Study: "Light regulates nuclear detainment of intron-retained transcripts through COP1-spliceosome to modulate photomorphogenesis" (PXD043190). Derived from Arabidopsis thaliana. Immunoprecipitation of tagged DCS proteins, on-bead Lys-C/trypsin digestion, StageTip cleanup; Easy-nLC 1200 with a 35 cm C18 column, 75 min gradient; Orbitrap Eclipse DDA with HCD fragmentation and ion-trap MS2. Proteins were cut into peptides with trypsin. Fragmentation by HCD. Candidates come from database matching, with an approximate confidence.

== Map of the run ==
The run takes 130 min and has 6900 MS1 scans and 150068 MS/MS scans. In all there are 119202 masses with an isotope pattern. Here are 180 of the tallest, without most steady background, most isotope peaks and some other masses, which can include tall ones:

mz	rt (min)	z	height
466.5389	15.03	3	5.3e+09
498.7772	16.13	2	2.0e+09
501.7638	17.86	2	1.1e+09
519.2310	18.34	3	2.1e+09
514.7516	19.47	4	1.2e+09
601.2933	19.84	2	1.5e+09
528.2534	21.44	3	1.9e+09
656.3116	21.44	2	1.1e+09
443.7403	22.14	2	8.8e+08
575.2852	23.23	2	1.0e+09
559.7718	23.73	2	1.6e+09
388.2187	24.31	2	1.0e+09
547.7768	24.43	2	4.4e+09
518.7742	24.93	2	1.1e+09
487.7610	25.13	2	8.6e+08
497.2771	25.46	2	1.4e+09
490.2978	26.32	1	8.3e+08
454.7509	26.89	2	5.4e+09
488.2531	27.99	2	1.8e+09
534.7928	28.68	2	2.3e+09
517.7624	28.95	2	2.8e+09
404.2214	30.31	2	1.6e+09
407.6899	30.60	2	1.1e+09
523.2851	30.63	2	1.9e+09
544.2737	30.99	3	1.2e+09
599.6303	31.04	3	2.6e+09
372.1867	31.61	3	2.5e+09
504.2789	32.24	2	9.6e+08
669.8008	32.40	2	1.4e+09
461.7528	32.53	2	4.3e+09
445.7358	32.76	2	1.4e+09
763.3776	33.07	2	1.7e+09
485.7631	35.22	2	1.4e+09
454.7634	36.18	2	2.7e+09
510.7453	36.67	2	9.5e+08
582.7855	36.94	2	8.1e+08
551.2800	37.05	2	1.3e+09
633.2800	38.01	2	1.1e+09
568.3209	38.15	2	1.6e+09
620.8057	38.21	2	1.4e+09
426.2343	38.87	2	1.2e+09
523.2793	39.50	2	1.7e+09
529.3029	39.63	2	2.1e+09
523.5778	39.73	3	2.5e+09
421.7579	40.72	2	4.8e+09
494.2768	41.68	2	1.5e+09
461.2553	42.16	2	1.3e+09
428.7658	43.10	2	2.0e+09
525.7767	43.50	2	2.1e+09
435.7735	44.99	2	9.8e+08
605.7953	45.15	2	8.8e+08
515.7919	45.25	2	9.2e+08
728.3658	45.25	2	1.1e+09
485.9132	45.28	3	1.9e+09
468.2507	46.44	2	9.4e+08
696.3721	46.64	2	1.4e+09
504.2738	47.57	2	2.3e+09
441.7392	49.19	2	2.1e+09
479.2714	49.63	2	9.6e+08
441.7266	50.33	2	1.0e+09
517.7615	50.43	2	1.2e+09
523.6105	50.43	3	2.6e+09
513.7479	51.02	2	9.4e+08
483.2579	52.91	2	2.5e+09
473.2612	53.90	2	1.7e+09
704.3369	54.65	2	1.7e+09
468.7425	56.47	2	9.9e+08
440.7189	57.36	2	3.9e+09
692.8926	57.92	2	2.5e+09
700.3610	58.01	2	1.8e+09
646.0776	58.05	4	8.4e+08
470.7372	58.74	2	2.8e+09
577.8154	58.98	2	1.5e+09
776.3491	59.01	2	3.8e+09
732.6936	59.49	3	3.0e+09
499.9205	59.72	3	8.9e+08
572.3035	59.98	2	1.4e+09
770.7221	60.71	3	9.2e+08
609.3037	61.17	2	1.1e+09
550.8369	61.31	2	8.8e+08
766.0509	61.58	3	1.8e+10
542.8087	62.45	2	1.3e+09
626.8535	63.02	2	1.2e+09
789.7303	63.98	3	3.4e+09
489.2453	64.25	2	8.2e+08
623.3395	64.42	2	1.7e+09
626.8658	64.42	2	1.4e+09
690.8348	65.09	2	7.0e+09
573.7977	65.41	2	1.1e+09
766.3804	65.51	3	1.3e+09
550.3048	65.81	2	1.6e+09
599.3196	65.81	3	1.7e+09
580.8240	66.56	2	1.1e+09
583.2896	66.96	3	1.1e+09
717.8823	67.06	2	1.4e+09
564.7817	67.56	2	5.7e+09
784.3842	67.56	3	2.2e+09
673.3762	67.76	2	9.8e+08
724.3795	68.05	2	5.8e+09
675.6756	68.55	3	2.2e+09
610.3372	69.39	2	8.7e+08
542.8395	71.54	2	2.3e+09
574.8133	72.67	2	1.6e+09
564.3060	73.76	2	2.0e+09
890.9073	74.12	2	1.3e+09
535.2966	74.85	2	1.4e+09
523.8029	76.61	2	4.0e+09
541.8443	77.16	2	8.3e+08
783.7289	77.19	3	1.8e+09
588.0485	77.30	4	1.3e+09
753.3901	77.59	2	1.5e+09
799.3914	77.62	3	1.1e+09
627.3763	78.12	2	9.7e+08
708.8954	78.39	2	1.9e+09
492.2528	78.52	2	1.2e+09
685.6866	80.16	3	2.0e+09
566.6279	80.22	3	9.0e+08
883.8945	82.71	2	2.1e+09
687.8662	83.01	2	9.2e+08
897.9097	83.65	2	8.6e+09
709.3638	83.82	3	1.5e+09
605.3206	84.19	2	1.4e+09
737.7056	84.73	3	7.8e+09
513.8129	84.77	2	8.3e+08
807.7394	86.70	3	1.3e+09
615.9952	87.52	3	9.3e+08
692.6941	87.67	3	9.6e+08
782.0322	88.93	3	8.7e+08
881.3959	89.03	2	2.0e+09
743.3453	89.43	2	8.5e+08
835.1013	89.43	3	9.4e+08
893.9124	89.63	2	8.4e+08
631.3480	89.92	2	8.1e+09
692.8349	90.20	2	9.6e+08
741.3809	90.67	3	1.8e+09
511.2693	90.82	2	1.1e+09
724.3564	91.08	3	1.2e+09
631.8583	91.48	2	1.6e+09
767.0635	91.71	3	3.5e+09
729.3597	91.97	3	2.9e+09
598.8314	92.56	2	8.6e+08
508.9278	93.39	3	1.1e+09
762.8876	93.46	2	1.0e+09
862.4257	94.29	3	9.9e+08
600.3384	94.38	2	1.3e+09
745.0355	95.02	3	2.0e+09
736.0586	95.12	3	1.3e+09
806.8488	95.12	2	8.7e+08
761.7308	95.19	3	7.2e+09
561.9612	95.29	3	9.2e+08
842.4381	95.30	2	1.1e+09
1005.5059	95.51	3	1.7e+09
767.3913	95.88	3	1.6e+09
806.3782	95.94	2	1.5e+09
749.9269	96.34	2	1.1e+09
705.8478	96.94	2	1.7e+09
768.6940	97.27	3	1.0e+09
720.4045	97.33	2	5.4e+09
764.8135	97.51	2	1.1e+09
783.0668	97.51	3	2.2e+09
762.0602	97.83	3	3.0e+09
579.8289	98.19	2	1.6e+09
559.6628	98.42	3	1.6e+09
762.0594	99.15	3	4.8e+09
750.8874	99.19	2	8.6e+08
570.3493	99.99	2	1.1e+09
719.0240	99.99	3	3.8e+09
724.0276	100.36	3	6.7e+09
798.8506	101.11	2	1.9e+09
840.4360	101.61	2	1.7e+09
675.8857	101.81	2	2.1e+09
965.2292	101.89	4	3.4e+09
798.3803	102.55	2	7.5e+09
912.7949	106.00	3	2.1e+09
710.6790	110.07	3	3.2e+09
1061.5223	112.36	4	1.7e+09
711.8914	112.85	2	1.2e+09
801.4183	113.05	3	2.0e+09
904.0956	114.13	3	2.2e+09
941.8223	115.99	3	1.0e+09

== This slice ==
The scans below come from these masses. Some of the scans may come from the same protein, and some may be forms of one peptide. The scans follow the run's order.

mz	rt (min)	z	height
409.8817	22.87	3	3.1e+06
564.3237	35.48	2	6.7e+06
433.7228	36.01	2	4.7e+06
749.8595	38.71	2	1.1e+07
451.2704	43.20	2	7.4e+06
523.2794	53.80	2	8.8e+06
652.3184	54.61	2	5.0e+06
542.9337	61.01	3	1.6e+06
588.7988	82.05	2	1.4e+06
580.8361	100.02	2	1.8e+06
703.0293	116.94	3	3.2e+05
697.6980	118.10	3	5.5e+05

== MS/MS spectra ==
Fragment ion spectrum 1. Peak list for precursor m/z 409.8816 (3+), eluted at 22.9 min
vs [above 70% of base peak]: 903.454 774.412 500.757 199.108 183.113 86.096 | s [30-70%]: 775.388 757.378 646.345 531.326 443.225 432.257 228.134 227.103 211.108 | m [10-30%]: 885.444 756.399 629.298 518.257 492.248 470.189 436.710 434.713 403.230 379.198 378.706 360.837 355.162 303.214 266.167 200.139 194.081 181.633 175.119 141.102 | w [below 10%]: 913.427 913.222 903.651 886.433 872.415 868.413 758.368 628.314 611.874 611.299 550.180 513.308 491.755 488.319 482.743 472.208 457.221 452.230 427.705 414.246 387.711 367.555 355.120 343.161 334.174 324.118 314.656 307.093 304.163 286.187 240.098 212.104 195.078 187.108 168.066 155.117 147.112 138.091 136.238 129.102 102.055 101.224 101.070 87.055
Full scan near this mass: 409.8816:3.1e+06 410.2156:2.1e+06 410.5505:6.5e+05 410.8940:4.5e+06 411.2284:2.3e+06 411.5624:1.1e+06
Call: LNPEQDVERK
Probability correct: 99%
Alternative assignments: n/a
Protein: Smr domain-containing protein (AN1_LOCUS5513, A0A654EMT5)
Interpreted peaks: 147.112 y1+, 303.214 y2+, 432.257 y3+, 531.326 y4+, 266.167 y4++, 774.412 y6+, 387.711 y6++, 903.454 y7+, 452.230 y7++, 500.757 y8++, 334.174 y8+++, 228.134 b2+, 129.102 y1-H2O+, 286.187 y2-NH3+, 414.246 y3-H2O+, 756.399 y6-H2O+, 757.378 y6-NH3+, 378.706 y6-H2O++, 379.198 y6-NH3++, 885.444 y7-H2O+, 886.433 y7-NH3+, 443.225 y7-H2O++, 491.755 y8-H2O++, 492.248 y8-NH3++, 211.108 b2-NH3+, 200.139 a2+, 199.108 int(PE-CO), 212.104 int(NP), 227.103 int(PE), 343.161 int(QDV), 355.162 int(PEQ), 470.189 int(PEQD), 472.208 int(EQDV), 86.096 imm L/I, 87.055 imm N, 101.070 imm Q, 102.055 imm E

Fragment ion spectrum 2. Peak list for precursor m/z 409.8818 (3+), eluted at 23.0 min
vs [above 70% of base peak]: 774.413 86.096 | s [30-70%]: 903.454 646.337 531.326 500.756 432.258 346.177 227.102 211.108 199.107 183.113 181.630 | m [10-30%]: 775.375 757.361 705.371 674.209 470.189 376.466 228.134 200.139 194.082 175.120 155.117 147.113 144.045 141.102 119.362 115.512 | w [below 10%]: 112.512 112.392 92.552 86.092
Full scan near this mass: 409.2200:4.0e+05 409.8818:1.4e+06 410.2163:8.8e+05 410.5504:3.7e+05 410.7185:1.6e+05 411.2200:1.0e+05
Same precursor as scan 1 and at about the same time. Shared peaks include scan 1's b2+, y1+, y3+, y4+, y6+, y7+ and y8++.
Call: LNPEQDVERK
Probability correct: 99%
Alternative assignments: n/a
Protein: Smr domain-containing protein (AN1_LOCUS5513, A0A654EMT5)
Interpreted peaks: 147.113 y1+, 432.258 y3+, 531.326 y4+, 774.413 y6+, 903.454 y7+, 500.756 y8++, 228.134 b2+, 211.108 b2-NH3+, 200.139 a2+, 199.107 int(PE-CO), 227.102 int(PE), 470.189 int(PEQD), 86.096 imm L/I

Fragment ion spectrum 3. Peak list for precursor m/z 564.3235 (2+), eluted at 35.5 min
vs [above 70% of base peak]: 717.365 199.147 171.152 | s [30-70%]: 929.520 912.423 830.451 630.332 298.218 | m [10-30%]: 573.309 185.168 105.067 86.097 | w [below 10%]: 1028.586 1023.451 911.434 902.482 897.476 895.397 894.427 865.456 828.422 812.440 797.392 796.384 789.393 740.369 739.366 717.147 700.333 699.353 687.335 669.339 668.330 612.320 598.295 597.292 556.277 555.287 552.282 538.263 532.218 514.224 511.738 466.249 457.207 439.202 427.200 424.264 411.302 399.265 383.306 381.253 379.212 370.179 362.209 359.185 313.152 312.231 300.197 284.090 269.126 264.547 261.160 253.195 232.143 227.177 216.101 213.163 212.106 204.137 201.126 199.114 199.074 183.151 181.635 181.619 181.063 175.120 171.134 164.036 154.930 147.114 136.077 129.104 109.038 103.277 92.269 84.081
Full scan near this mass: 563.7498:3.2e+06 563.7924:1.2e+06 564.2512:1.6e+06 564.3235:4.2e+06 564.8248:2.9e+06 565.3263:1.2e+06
Call: VVVISGPNTGGK
Probability correct: 99%
Alternative assignments: n/a
Protein: Smr domain-containing protein (AN1_LOCUS5513, A0A654EMT5)
Interpreted peaks: 147.114 y1+, 204.137 y2+, 261.160 y3+, 362.209 y4+, 573.309 y6+, 630.332 y7+, 717.365 y8+, 359.185 y8++, 830.451 y9+, 929.520 y10+, 1028.586 y11+, 199.147 b2+, 298.218 b3+, 411.302 b4+, 129.104 y1-H2O+, 556.277 y6-NH3+, 612.320 y7-H2O+, 699.353 y8-H2O+, 700.333 y8-NH3+, 812.440 y9-H2O+, 171.152 a2+, 383.306 a4+, 185.168 int(VI-CO), 201.126 int(IS), 212.106 int(PN), 213.163 int(VI), 216.101 int(NT), 300.197 int(VIS), 312.231 int(VVI), 370.179 int(GPNT), 399.265 int(VVIS), 427.200 int(PNTGG), 84.081 imm K-NH3, 86.097 imm L/I

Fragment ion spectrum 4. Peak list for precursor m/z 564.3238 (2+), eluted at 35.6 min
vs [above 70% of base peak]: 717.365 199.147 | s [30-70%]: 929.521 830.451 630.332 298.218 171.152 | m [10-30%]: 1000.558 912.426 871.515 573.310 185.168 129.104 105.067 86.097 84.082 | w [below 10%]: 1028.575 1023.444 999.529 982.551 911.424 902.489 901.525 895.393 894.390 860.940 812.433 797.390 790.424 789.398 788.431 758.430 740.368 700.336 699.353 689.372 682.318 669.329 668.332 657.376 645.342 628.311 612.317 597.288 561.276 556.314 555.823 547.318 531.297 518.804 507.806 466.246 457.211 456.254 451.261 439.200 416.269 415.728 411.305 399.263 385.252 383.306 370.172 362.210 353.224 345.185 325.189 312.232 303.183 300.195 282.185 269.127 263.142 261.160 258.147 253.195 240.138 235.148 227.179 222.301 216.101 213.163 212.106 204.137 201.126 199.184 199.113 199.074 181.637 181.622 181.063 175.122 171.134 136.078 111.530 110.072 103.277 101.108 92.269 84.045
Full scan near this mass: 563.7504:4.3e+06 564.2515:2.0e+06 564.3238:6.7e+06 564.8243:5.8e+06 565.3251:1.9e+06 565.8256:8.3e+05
Same precursor as scan 3 and at about the same time. Recurring here: scan 3's y2+, y3+, y4+, y6+, y7+, y8+, y9+ and y10+.
Call: VVVISGPNTGGK
Probability correct: 99%
Alternative assignments: n/a
Protein: Smr domain-containing protein (AN1_LOCUS5513, A0A654EMT5)
Interpreted peaks: 204.137 y2+, 261.160 y3+, 362.210 y4+, 573.310 y6+, 630.332 y7+, 717.365 y8+, 830.451 y9+, 415.728 y9++, 929.521 y10+, 199.147 b2+, 298.218 b3+, 411.305 b4+, 129.104 y1-H2O+, 345.185 y4-NH3+, 612.317 y7-H2O+, 699.353 y8-H2O+, 700.336 y8-NH3+, 812.433 y9-H2O+, 456.254 y10-H2O++, 171.152 a2+, 383.306 a4+, 555.823 precursor-NH3++, 185.168 int(VI-CO), 201.126 int(IS), 212.106 int(PN), 213.163 int(VI), 216.101 int(NT), 269.127 int(GPN), 282.185 int(VIS-H2O), 300.195 int(VIS), 312.232 int(VVI), 84.082 imm K-NH3, 86.097 imm L/I, 101.108 imm K

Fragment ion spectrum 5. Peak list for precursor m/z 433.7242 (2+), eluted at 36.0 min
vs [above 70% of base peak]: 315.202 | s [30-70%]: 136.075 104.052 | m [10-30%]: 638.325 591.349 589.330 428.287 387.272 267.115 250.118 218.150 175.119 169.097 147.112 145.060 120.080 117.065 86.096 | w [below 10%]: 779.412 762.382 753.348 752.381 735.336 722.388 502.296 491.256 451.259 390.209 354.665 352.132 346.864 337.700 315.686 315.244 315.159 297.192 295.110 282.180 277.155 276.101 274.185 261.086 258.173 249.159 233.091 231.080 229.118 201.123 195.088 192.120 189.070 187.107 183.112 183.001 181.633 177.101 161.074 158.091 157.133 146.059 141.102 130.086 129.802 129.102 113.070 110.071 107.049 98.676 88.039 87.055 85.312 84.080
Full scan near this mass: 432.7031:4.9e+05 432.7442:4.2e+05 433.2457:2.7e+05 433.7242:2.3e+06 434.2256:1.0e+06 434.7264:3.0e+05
Call: SGMYLPAK
Probability correct: 99%
Alternative assignments: n/a
Protein: Smr domain-containing protein (AN1_LOCUS5513, A0A654EMT5)
Interpreted peaks: 147.112 y1+, 218.150 y2+, 315.202 y3+, 428.287 y4+, 591.349 y5+, 722.388 y6+, 779.412 y7+, 390.209 y7++, 145.060 b2+, 276.101 b3+, 129.102 y1-H2O+, 130.086 y1-NH3+, 201.123 y2-NH3+, 297.192 y3-H2O+, 762.382 y7-NH3+, 117.065 a2+, 141.102 int(PA-CO), 161.074 int(GM-CO), 169.097 int(PA), 189.070 int(GM), 249.159 int(YL-CO), 267.115 int(MY-CO), 277.155 int(YL), 282.180 int(LPA), 295.110 int(MY), 352.132 int(GMY), 84.080 imm K-NH3, 86.096 imm L/I, 104.052 imm M, 136.075 imm Y

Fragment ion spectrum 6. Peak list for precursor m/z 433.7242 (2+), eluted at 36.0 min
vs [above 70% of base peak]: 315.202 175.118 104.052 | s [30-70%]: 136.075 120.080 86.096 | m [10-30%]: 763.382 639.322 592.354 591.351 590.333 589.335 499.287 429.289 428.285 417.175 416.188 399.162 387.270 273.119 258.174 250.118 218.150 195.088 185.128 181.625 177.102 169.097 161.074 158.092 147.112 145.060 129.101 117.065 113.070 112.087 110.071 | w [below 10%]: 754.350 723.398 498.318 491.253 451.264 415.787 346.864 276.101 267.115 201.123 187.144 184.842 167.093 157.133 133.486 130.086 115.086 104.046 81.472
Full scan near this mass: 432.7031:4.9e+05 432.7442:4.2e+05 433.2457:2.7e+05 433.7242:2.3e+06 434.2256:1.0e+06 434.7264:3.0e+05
The same precursor as scan 5 and at about the same time. Shared peaks include that scan's b2+, b3+, y1+, y2+, y3+, y4+ and y5+.
Call: SGMYLPAK
Probability correct: 99%
Alternative assignments: n/a
Protein: Smr domain-containing protein (AN1_LOCUS5513, A0A654EMT5)
Interpreted peaks: 147.112 y1+, 218.150 y2+, 315.202 y3+, 428.285 y4+, 591.351 y5+, 145.060 b2+, 276.101 b3+, 129.101 y1-H2O+, 130.086 y1-NH3+, 201.123 y2-NH3+, 117.065 a2+, 86.096 imm L/I, 104.052 imm M, 136.075 imm Y

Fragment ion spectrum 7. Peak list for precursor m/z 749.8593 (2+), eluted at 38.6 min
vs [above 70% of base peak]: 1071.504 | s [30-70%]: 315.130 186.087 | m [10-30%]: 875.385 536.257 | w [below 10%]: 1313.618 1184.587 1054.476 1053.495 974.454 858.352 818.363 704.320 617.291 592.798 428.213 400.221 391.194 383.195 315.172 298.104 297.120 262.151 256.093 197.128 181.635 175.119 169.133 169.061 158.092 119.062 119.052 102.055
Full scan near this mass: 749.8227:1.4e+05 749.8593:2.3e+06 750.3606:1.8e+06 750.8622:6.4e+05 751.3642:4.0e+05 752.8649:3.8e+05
Call: NAEIPVGNSPEESR
Probability correct: 99%
Alternative assignments: n/a
Protein: Smr domain-containing protein (AN1_LOCUS5513, A0A654EMT5)
Interpreted peaks: 175.119 y1+, 262.151 y2+, 391.194 y3+, 617.291 y5+, 704.320 y6+, 818.363 y7+, 875.385 y8+, 974.454 y9+, 1071.504 y10+, 536.257 y10++, 1184.587 y11+, 592.798 y11++, 186.087 b2+, 315.130 b3+, 428.213 b4+, 858.352 y8-NH3+, 1053.495 y10-H2O+, 1054.476 y10-NH3+, 169.061 b2-NH3+, 297.120 b3-H2O+, 298.104 b3-NH3+, 158.092 a2+, 400.221 a4+, 169.133 int(PV-CO), 197.128 int(PV), 102.055 imm E

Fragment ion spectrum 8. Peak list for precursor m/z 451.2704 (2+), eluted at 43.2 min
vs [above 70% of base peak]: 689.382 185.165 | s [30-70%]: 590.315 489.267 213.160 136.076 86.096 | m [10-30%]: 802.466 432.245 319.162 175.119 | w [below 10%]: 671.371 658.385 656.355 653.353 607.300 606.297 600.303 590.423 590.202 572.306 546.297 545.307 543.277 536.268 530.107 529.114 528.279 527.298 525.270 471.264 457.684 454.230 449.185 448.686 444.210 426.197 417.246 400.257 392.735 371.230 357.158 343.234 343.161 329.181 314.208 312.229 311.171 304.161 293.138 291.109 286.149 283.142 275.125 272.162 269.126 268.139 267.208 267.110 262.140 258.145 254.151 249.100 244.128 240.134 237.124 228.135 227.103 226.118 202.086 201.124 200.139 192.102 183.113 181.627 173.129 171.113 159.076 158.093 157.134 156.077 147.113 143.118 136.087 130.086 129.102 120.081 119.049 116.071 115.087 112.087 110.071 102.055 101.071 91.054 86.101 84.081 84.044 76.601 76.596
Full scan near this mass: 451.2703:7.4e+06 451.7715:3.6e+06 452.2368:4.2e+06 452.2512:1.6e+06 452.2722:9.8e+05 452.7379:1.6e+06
Call: VLVTGLGDK
Probability correct: 99%
Alternative assignments: n/a
Protein: Smr domain-containing protein (AN1_LOCUS5513, A0A654EMT5)
Interpreted peaks: 147.113 y1+, 262.140 y2+, 319.162 y3+, 432.245 y4+, 489.267 y5+, 590.315 y6+, 689.382 y7+, 802.466 y8+, 213.160 b2+, 312.229 b3+, 129.102 y1-H2O+, 130.086 y1-NH3+, 244.128 y2-H2O+, 572.306 y6-H2O+, 671.371 y7-H2O+, 392.735 y8-H2O++, 185.165 a2+, 143.118 int(GL-CO), 159.076 int(TG), 171.113 int(GL), 173.129 int(VT-CO), 183.113 int(VT-H2O), 201.124 int(VT), 228.135 int(GLG), 240.134 int(VTG-H2O), 254.151 int(TGL-H2O), 258.145 int(VTG), 272.162 int(TGL), 314.208 int(LVT), 329.181 int(TGLG), 343.161 int(GLGD), 371.230 int(LVTG), 84.081 imm K-NH3, 86.096 imm L/I

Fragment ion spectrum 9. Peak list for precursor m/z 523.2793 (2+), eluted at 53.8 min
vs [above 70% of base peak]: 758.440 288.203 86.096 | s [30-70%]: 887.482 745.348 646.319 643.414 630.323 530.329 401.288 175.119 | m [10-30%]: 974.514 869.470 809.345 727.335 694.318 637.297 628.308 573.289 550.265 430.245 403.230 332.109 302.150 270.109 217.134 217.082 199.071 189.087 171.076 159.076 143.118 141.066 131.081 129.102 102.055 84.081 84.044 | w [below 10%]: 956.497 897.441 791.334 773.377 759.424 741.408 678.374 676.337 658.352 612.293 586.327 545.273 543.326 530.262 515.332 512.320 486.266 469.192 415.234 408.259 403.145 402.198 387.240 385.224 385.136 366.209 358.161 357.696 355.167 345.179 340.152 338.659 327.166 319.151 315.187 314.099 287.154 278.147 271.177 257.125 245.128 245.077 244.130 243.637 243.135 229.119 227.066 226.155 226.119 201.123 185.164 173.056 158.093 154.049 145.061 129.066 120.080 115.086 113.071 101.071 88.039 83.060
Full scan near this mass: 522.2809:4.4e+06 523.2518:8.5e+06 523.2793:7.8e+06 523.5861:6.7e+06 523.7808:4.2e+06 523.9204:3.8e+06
Call: ASEDLEIIR
Probability correct: 99%
Alternative assignments: n/a
Protein: Smr domain-containing protein (AN1_LOCUS5513, A0A654EMT5)
Interpreted peaks: 175.119 y1+, 288.203 y2+, 401.288 y3+, 530.329 y4+, 643.414 y5+, 758.440 y6+, 887.482 y7+, 974.514 y8+, 159.076 b2+, 403.145 b4+, 158.093 y1-NH3+, 271.177 y2-NH3+, 512.320 y4-H2O+, 741.408 y6-NH3+, 869.470 y7-H2O+, 956.497 y8-H2O+, 141.066 b2-H2O+, 270.109 b3-H2O+, 385.136 b4-H2O+, 131.081 a2+, 189.087 int(SE-CO), 199.071 int(SE-H2O), 201.123 int(DL-CO), 217.082 int(SE), 227.066 int(ED-H2O), 229.119 int(DL), 243.135 int(LE), 245.077 int(ED), 314.099 int(SED-H2O), 332.109 int(SED), 340.152 int(EDL-H2O), 358.161 int(EDL), 84.044 imm E-H2O, 86.096 imm L/I, 88.039 imm D, 102.055 imm E

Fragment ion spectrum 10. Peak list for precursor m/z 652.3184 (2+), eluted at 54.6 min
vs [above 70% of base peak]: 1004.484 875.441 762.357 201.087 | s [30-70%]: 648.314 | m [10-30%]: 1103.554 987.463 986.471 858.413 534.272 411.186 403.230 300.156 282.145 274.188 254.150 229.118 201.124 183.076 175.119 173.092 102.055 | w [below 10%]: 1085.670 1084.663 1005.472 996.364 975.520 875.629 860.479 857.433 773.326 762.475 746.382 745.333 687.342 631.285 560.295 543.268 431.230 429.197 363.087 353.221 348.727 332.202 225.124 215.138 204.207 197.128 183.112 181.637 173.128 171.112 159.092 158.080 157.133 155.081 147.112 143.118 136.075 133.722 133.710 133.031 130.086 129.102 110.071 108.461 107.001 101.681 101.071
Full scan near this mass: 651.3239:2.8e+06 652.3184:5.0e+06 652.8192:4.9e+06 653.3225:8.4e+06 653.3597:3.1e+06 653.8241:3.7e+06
Call: EAVELNNMEVR
Probability correct: 99%
Alternative assignments: n/a
Protein: Smr domain-containing protein (AN1_LOCUS5513, A0A654EMT5)
Interpreted peaks: 175.119 y1+, 274.188 y2+, 403.230 y3+, 534.272 y4+, 648.314 y5+, 762.357 y6+, 875.441 y7+, 1004.484 y8+, 1103.554 y9+, 201.087 b2+, 300.156 b3+, 429.197 b4+, 631.285 y5-NH3+, 745.333 y6-NH3+, 857.433 y7-H2O+, 858.413 y7-NH3+, 986.471 y8-H2O+, 987.463 y8-NH3+, 183.076 b2-H2O+, 282.145 b3-H2O+, 411.186 b4-H2O+, 102.055 a1+, 173.092 a2+, 143.118 int(AV-CO), 171.112 int(AV), 201.124 int(VE-CO), 229.118 int(VE)

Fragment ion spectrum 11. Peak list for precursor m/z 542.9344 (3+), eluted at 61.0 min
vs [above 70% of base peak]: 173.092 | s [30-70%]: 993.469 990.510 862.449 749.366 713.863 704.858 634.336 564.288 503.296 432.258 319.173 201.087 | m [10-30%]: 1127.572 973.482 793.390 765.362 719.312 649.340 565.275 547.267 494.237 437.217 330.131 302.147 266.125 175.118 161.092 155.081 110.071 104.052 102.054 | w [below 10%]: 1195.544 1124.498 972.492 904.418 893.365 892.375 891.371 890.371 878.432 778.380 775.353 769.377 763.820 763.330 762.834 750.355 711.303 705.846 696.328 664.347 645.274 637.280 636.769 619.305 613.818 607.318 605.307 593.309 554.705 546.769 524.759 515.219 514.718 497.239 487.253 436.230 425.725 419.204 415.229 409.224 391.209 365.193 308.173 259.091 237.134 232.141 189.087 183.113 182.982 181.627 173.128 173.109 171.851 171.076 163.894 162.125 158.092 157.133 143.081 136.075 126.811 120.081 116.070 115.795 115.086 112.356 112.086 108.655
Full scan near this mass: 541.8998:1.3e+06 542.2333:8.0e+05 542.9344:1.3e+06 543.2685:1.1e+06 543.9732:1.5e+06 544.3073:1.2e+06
Call: AEEAVHQLDMAISGR
Probability correct: 99%
Alternative assignments: n/a
Protein: Smr domain-containing protein (AN1_LOCUS5513, A0A654EMT5)
Interpreted peaks: 175.118 y1+, 232.141 y2+, 319.173 y3+, 432.258 y4+, 503.296 y5+, 634.336 y6+, 749.366 y7+, 862.449 y8+, 990.510 y9+, 1127.572 y10+, 564.288 y10++, 613.818 y11++, 649.340 y12++, 713.863 y13++, 778.380 y14++, 201.087 b2+, 330.131 b3+, 765.362 b7+, 878.432 b8+, 993.469 b9+, 497.239 b9++, 1124.498 b10+, 1195.544 b11+, 158.092 y1-NH3+, 302.147 y3-NH3+, 415.229 y4-NH3+, 972.492 y9-H2O+, 973.482 y9-NH3+, 605.307 y11-NH3++, 704.858 y13-H2O++, 769.377 y14-H2O++, 173.092 a2+, 237.134 int(VH), 259.091 int(EE), 266.125 int(HQ), 308.173 int(AVH), 365.193 int(VHQ), 436.230 int(AVHQ), 437.217 int(EAVH), 494.237 int(HQLD), 102.054 imm E, 104.052 imm M, 110.071 imm H, 112.086 imm R-NH3

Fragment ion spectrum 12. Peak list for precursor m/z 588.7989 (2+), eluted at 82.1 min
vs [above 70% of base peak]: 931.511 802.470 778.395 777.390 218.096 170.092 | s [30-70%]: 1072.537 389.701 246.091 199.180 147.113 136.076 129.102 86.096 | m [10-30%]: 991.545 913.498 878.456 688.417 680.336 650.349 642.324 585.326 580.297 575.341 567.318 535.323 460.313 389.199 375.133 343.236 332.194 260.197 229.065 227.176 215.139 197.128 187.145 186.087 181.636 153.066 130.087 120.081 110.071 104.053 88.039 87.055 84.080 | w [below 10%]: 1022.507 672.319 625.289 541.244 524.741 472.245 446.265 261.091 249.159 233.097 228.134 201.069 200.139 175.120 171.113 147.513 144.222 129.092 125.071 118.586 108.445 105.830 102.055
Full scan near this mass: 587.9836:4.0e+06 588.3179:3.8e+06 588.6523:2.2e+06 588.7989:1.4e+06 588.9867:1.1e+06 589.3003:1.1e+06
Call: NMENLDSLLK
Probability correct: 99%
Alternative assignments: n/a
Protein: Smr domain-containing protein (AN1_LOCUS5513, A0A654EMT5)
Interpreted peaks: 147.113 y1+, 260.197 y2+, 460.313 y4+, 575.341 y5+, 688.417 y6+, 802.470 y7+, 931.511 y8+, 246.091 b2+, 375.133 b3+, 129.102 y1-H2O+, 130.087 y1-NH3+, 913.498 y8-H2O+, 229.065 b2-NH3+, 87.055 a1+, 218.096 a2+, 84.080 imm K-NH3, 86.096 imm L/I, 88.039 imm D, 102.055 imm E, 104.053 imm M
Probably co-isolated: LLEATGISTVPGSGFGQK (3+), giving 227.176 b2+, 332.194 y3+, 585.326 b6+, 680.336 y7+, 777.390 y8+

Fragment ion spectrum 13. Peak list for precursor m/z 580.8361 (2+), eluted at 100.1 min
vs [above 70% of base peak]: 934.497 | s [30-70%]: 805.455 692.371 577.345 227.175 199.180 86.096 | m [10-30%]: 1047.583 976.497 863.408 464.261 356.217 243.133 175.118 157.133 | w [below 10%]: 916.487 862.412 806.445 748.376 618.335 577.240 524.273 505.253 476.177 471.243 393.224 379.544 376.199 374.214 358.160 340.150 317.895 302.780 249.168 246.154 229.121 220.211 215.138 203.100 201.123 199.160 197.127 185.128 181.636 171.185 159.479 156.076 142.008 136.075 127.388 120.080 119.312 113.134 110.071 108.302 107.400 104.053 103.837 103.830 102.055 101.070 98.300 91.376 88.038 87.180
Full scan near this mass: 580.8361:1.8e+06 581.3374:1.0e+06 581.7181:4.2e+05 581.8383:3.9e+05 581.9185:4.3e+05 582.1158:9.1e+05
Call: ILELDIAFAR
Probability correct: 99%
Alternative assignments: n/a
Protein: Smr domain-containing protein (AN1_LOCUS5513, A0A654EMT5)
Interpreted peaks: 175.118 y1+, 246.154 y2+, 393.224 y3+, 464.261 y4+, 577.345 y5+, 692.371 y6+, 805.455 y7+, 934.497 y8+, 1047.583 y9+, 227.175 b2+, 356.217 b3+, 376.199 y3-NH3+, 916.487 y8-H2O+, 199.180 a2+, 157.133 int(IA-CO), 185.128 int(IA), 215.138 int(LE-CO), 243.133 int(LE), 340.150 int(ELD-H2O), 358.160 int(ELD), 471.243 int(LELD), 86.096 imm L/I, 88.038 imm D, 102.055 imm E, 120.080 imm F

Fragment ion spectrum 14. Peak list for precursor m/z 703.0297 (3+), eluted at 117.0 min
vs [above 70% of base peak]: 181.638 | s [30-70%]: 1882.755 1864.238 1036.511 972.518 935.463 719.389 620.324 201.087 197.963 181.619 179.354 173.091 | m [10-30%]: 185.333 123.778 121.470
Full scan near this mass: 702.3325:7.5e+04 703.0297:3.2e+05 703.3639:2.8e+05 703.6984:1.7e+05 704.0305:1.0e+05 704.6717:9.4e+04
Call: AEEMAILSILTSEVVM[+15.9949]AQR
Probability correct: 90%
Alternative assignments: n/a
Protein: Smr domain-containing protein (AN1_LOCUS5513, A0A654EMT5)
Interpreted peaks: 620.324 y5+, 719.389 y6+, 935.463 y8+, 1036.511 y9+, 201.087 b2+, 972.518 y9-CH4SO+, 173.091 a2+

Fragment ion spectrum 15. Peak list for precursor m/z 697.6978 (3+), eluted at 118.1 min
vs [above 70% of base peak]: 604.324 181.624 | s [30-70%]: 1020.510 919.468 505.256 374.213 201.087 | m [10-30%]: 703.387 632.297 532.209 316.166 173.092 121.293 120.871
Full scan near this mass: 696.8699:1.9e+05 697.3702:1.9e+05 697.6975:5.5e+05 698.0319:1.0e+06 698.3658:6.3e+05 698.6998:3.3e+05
Against scan 14, the neutral mass is about 16.00 Da lighter. Shared peaks include scan 14's b2+. Shifted by that mass: that scan's y5+ to 604.324, y6+ to 703.387, y8+ to 919.468, y9+ to 1020.510.
Call: AEEMAILSILTSEVVMAQR
Probability correct: 90%
Alternative assignments: n/a
Protein: Smr domain-containing protein (AN1_LOCUS5513, A0A654EMT5)
Interpreted peaks: 374.213 y3+, 505.256 y4+, 604.324 y5+, 703.387 y6+, 919.468 y8+, 1020.510 y9+, 201.087 b2+, 532.209 b5+, 173.092 a2+, 316.166 int(MAI)

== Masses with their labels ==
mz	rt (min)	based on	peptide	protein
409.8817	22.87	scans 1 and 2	LNPEQDVERK	Smr domain-containing protein (A0A654EMT5)
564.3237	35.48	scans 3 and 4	VVVISGPNTGGK	Smr domain-containing protein (A0A654EMT5)
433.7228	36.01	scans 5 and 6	SGMYLPAK	Smr domain-containing protein (A0A654EMT5)
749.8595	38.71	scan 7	NAEIPVGNSPEESR	Smr domain-containing protein (A0A654EMT5)
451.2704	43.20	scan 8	VLVTGLGDK	Smr domain-containing protein (A0A654EMT5)
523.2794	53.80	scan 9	ASEDLEIIR	Smr domain-containing protein (A0A654EMT5)
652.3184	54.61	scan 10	EAVELNNMEVR	Smr domain-containing protein (A0A654EMT5)
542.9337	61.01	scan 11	AEEAVHQLDMAISGR	Smr domain-containing protein (A0A654EMT5)
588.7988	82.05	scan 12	NMENLDSLLK	Smr domain-containing protein (A0A654EMT5)
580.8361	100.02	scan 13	ILELDIAFAR	Smr domain-containing protein (A0A654EMT5)
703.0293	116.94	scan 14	AEEMAILSILTSEVVM[+15.9949]AQR	Smr domain-containing protein (A0A654EMT5)
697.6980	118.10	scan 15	AEEMAILSILTSEVVMAQR	Smr domain-containing protein (A0A654EMT5)

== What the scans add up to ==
- Scans 1, 2, 3, 4, 5, 6, 7, 8, 9, 10, 11, 12, 13, 14 and 15: 11 peptides of Smr domain-containing protein (AN1_LOCUS5513, A0A654EMT5). These scans cover residues 78-91, 200-208, 214-223, 280-290, 297-315, 324-333, 397-408, 424-431, 582-591, 719-727 and 812-826 of its 876 residues.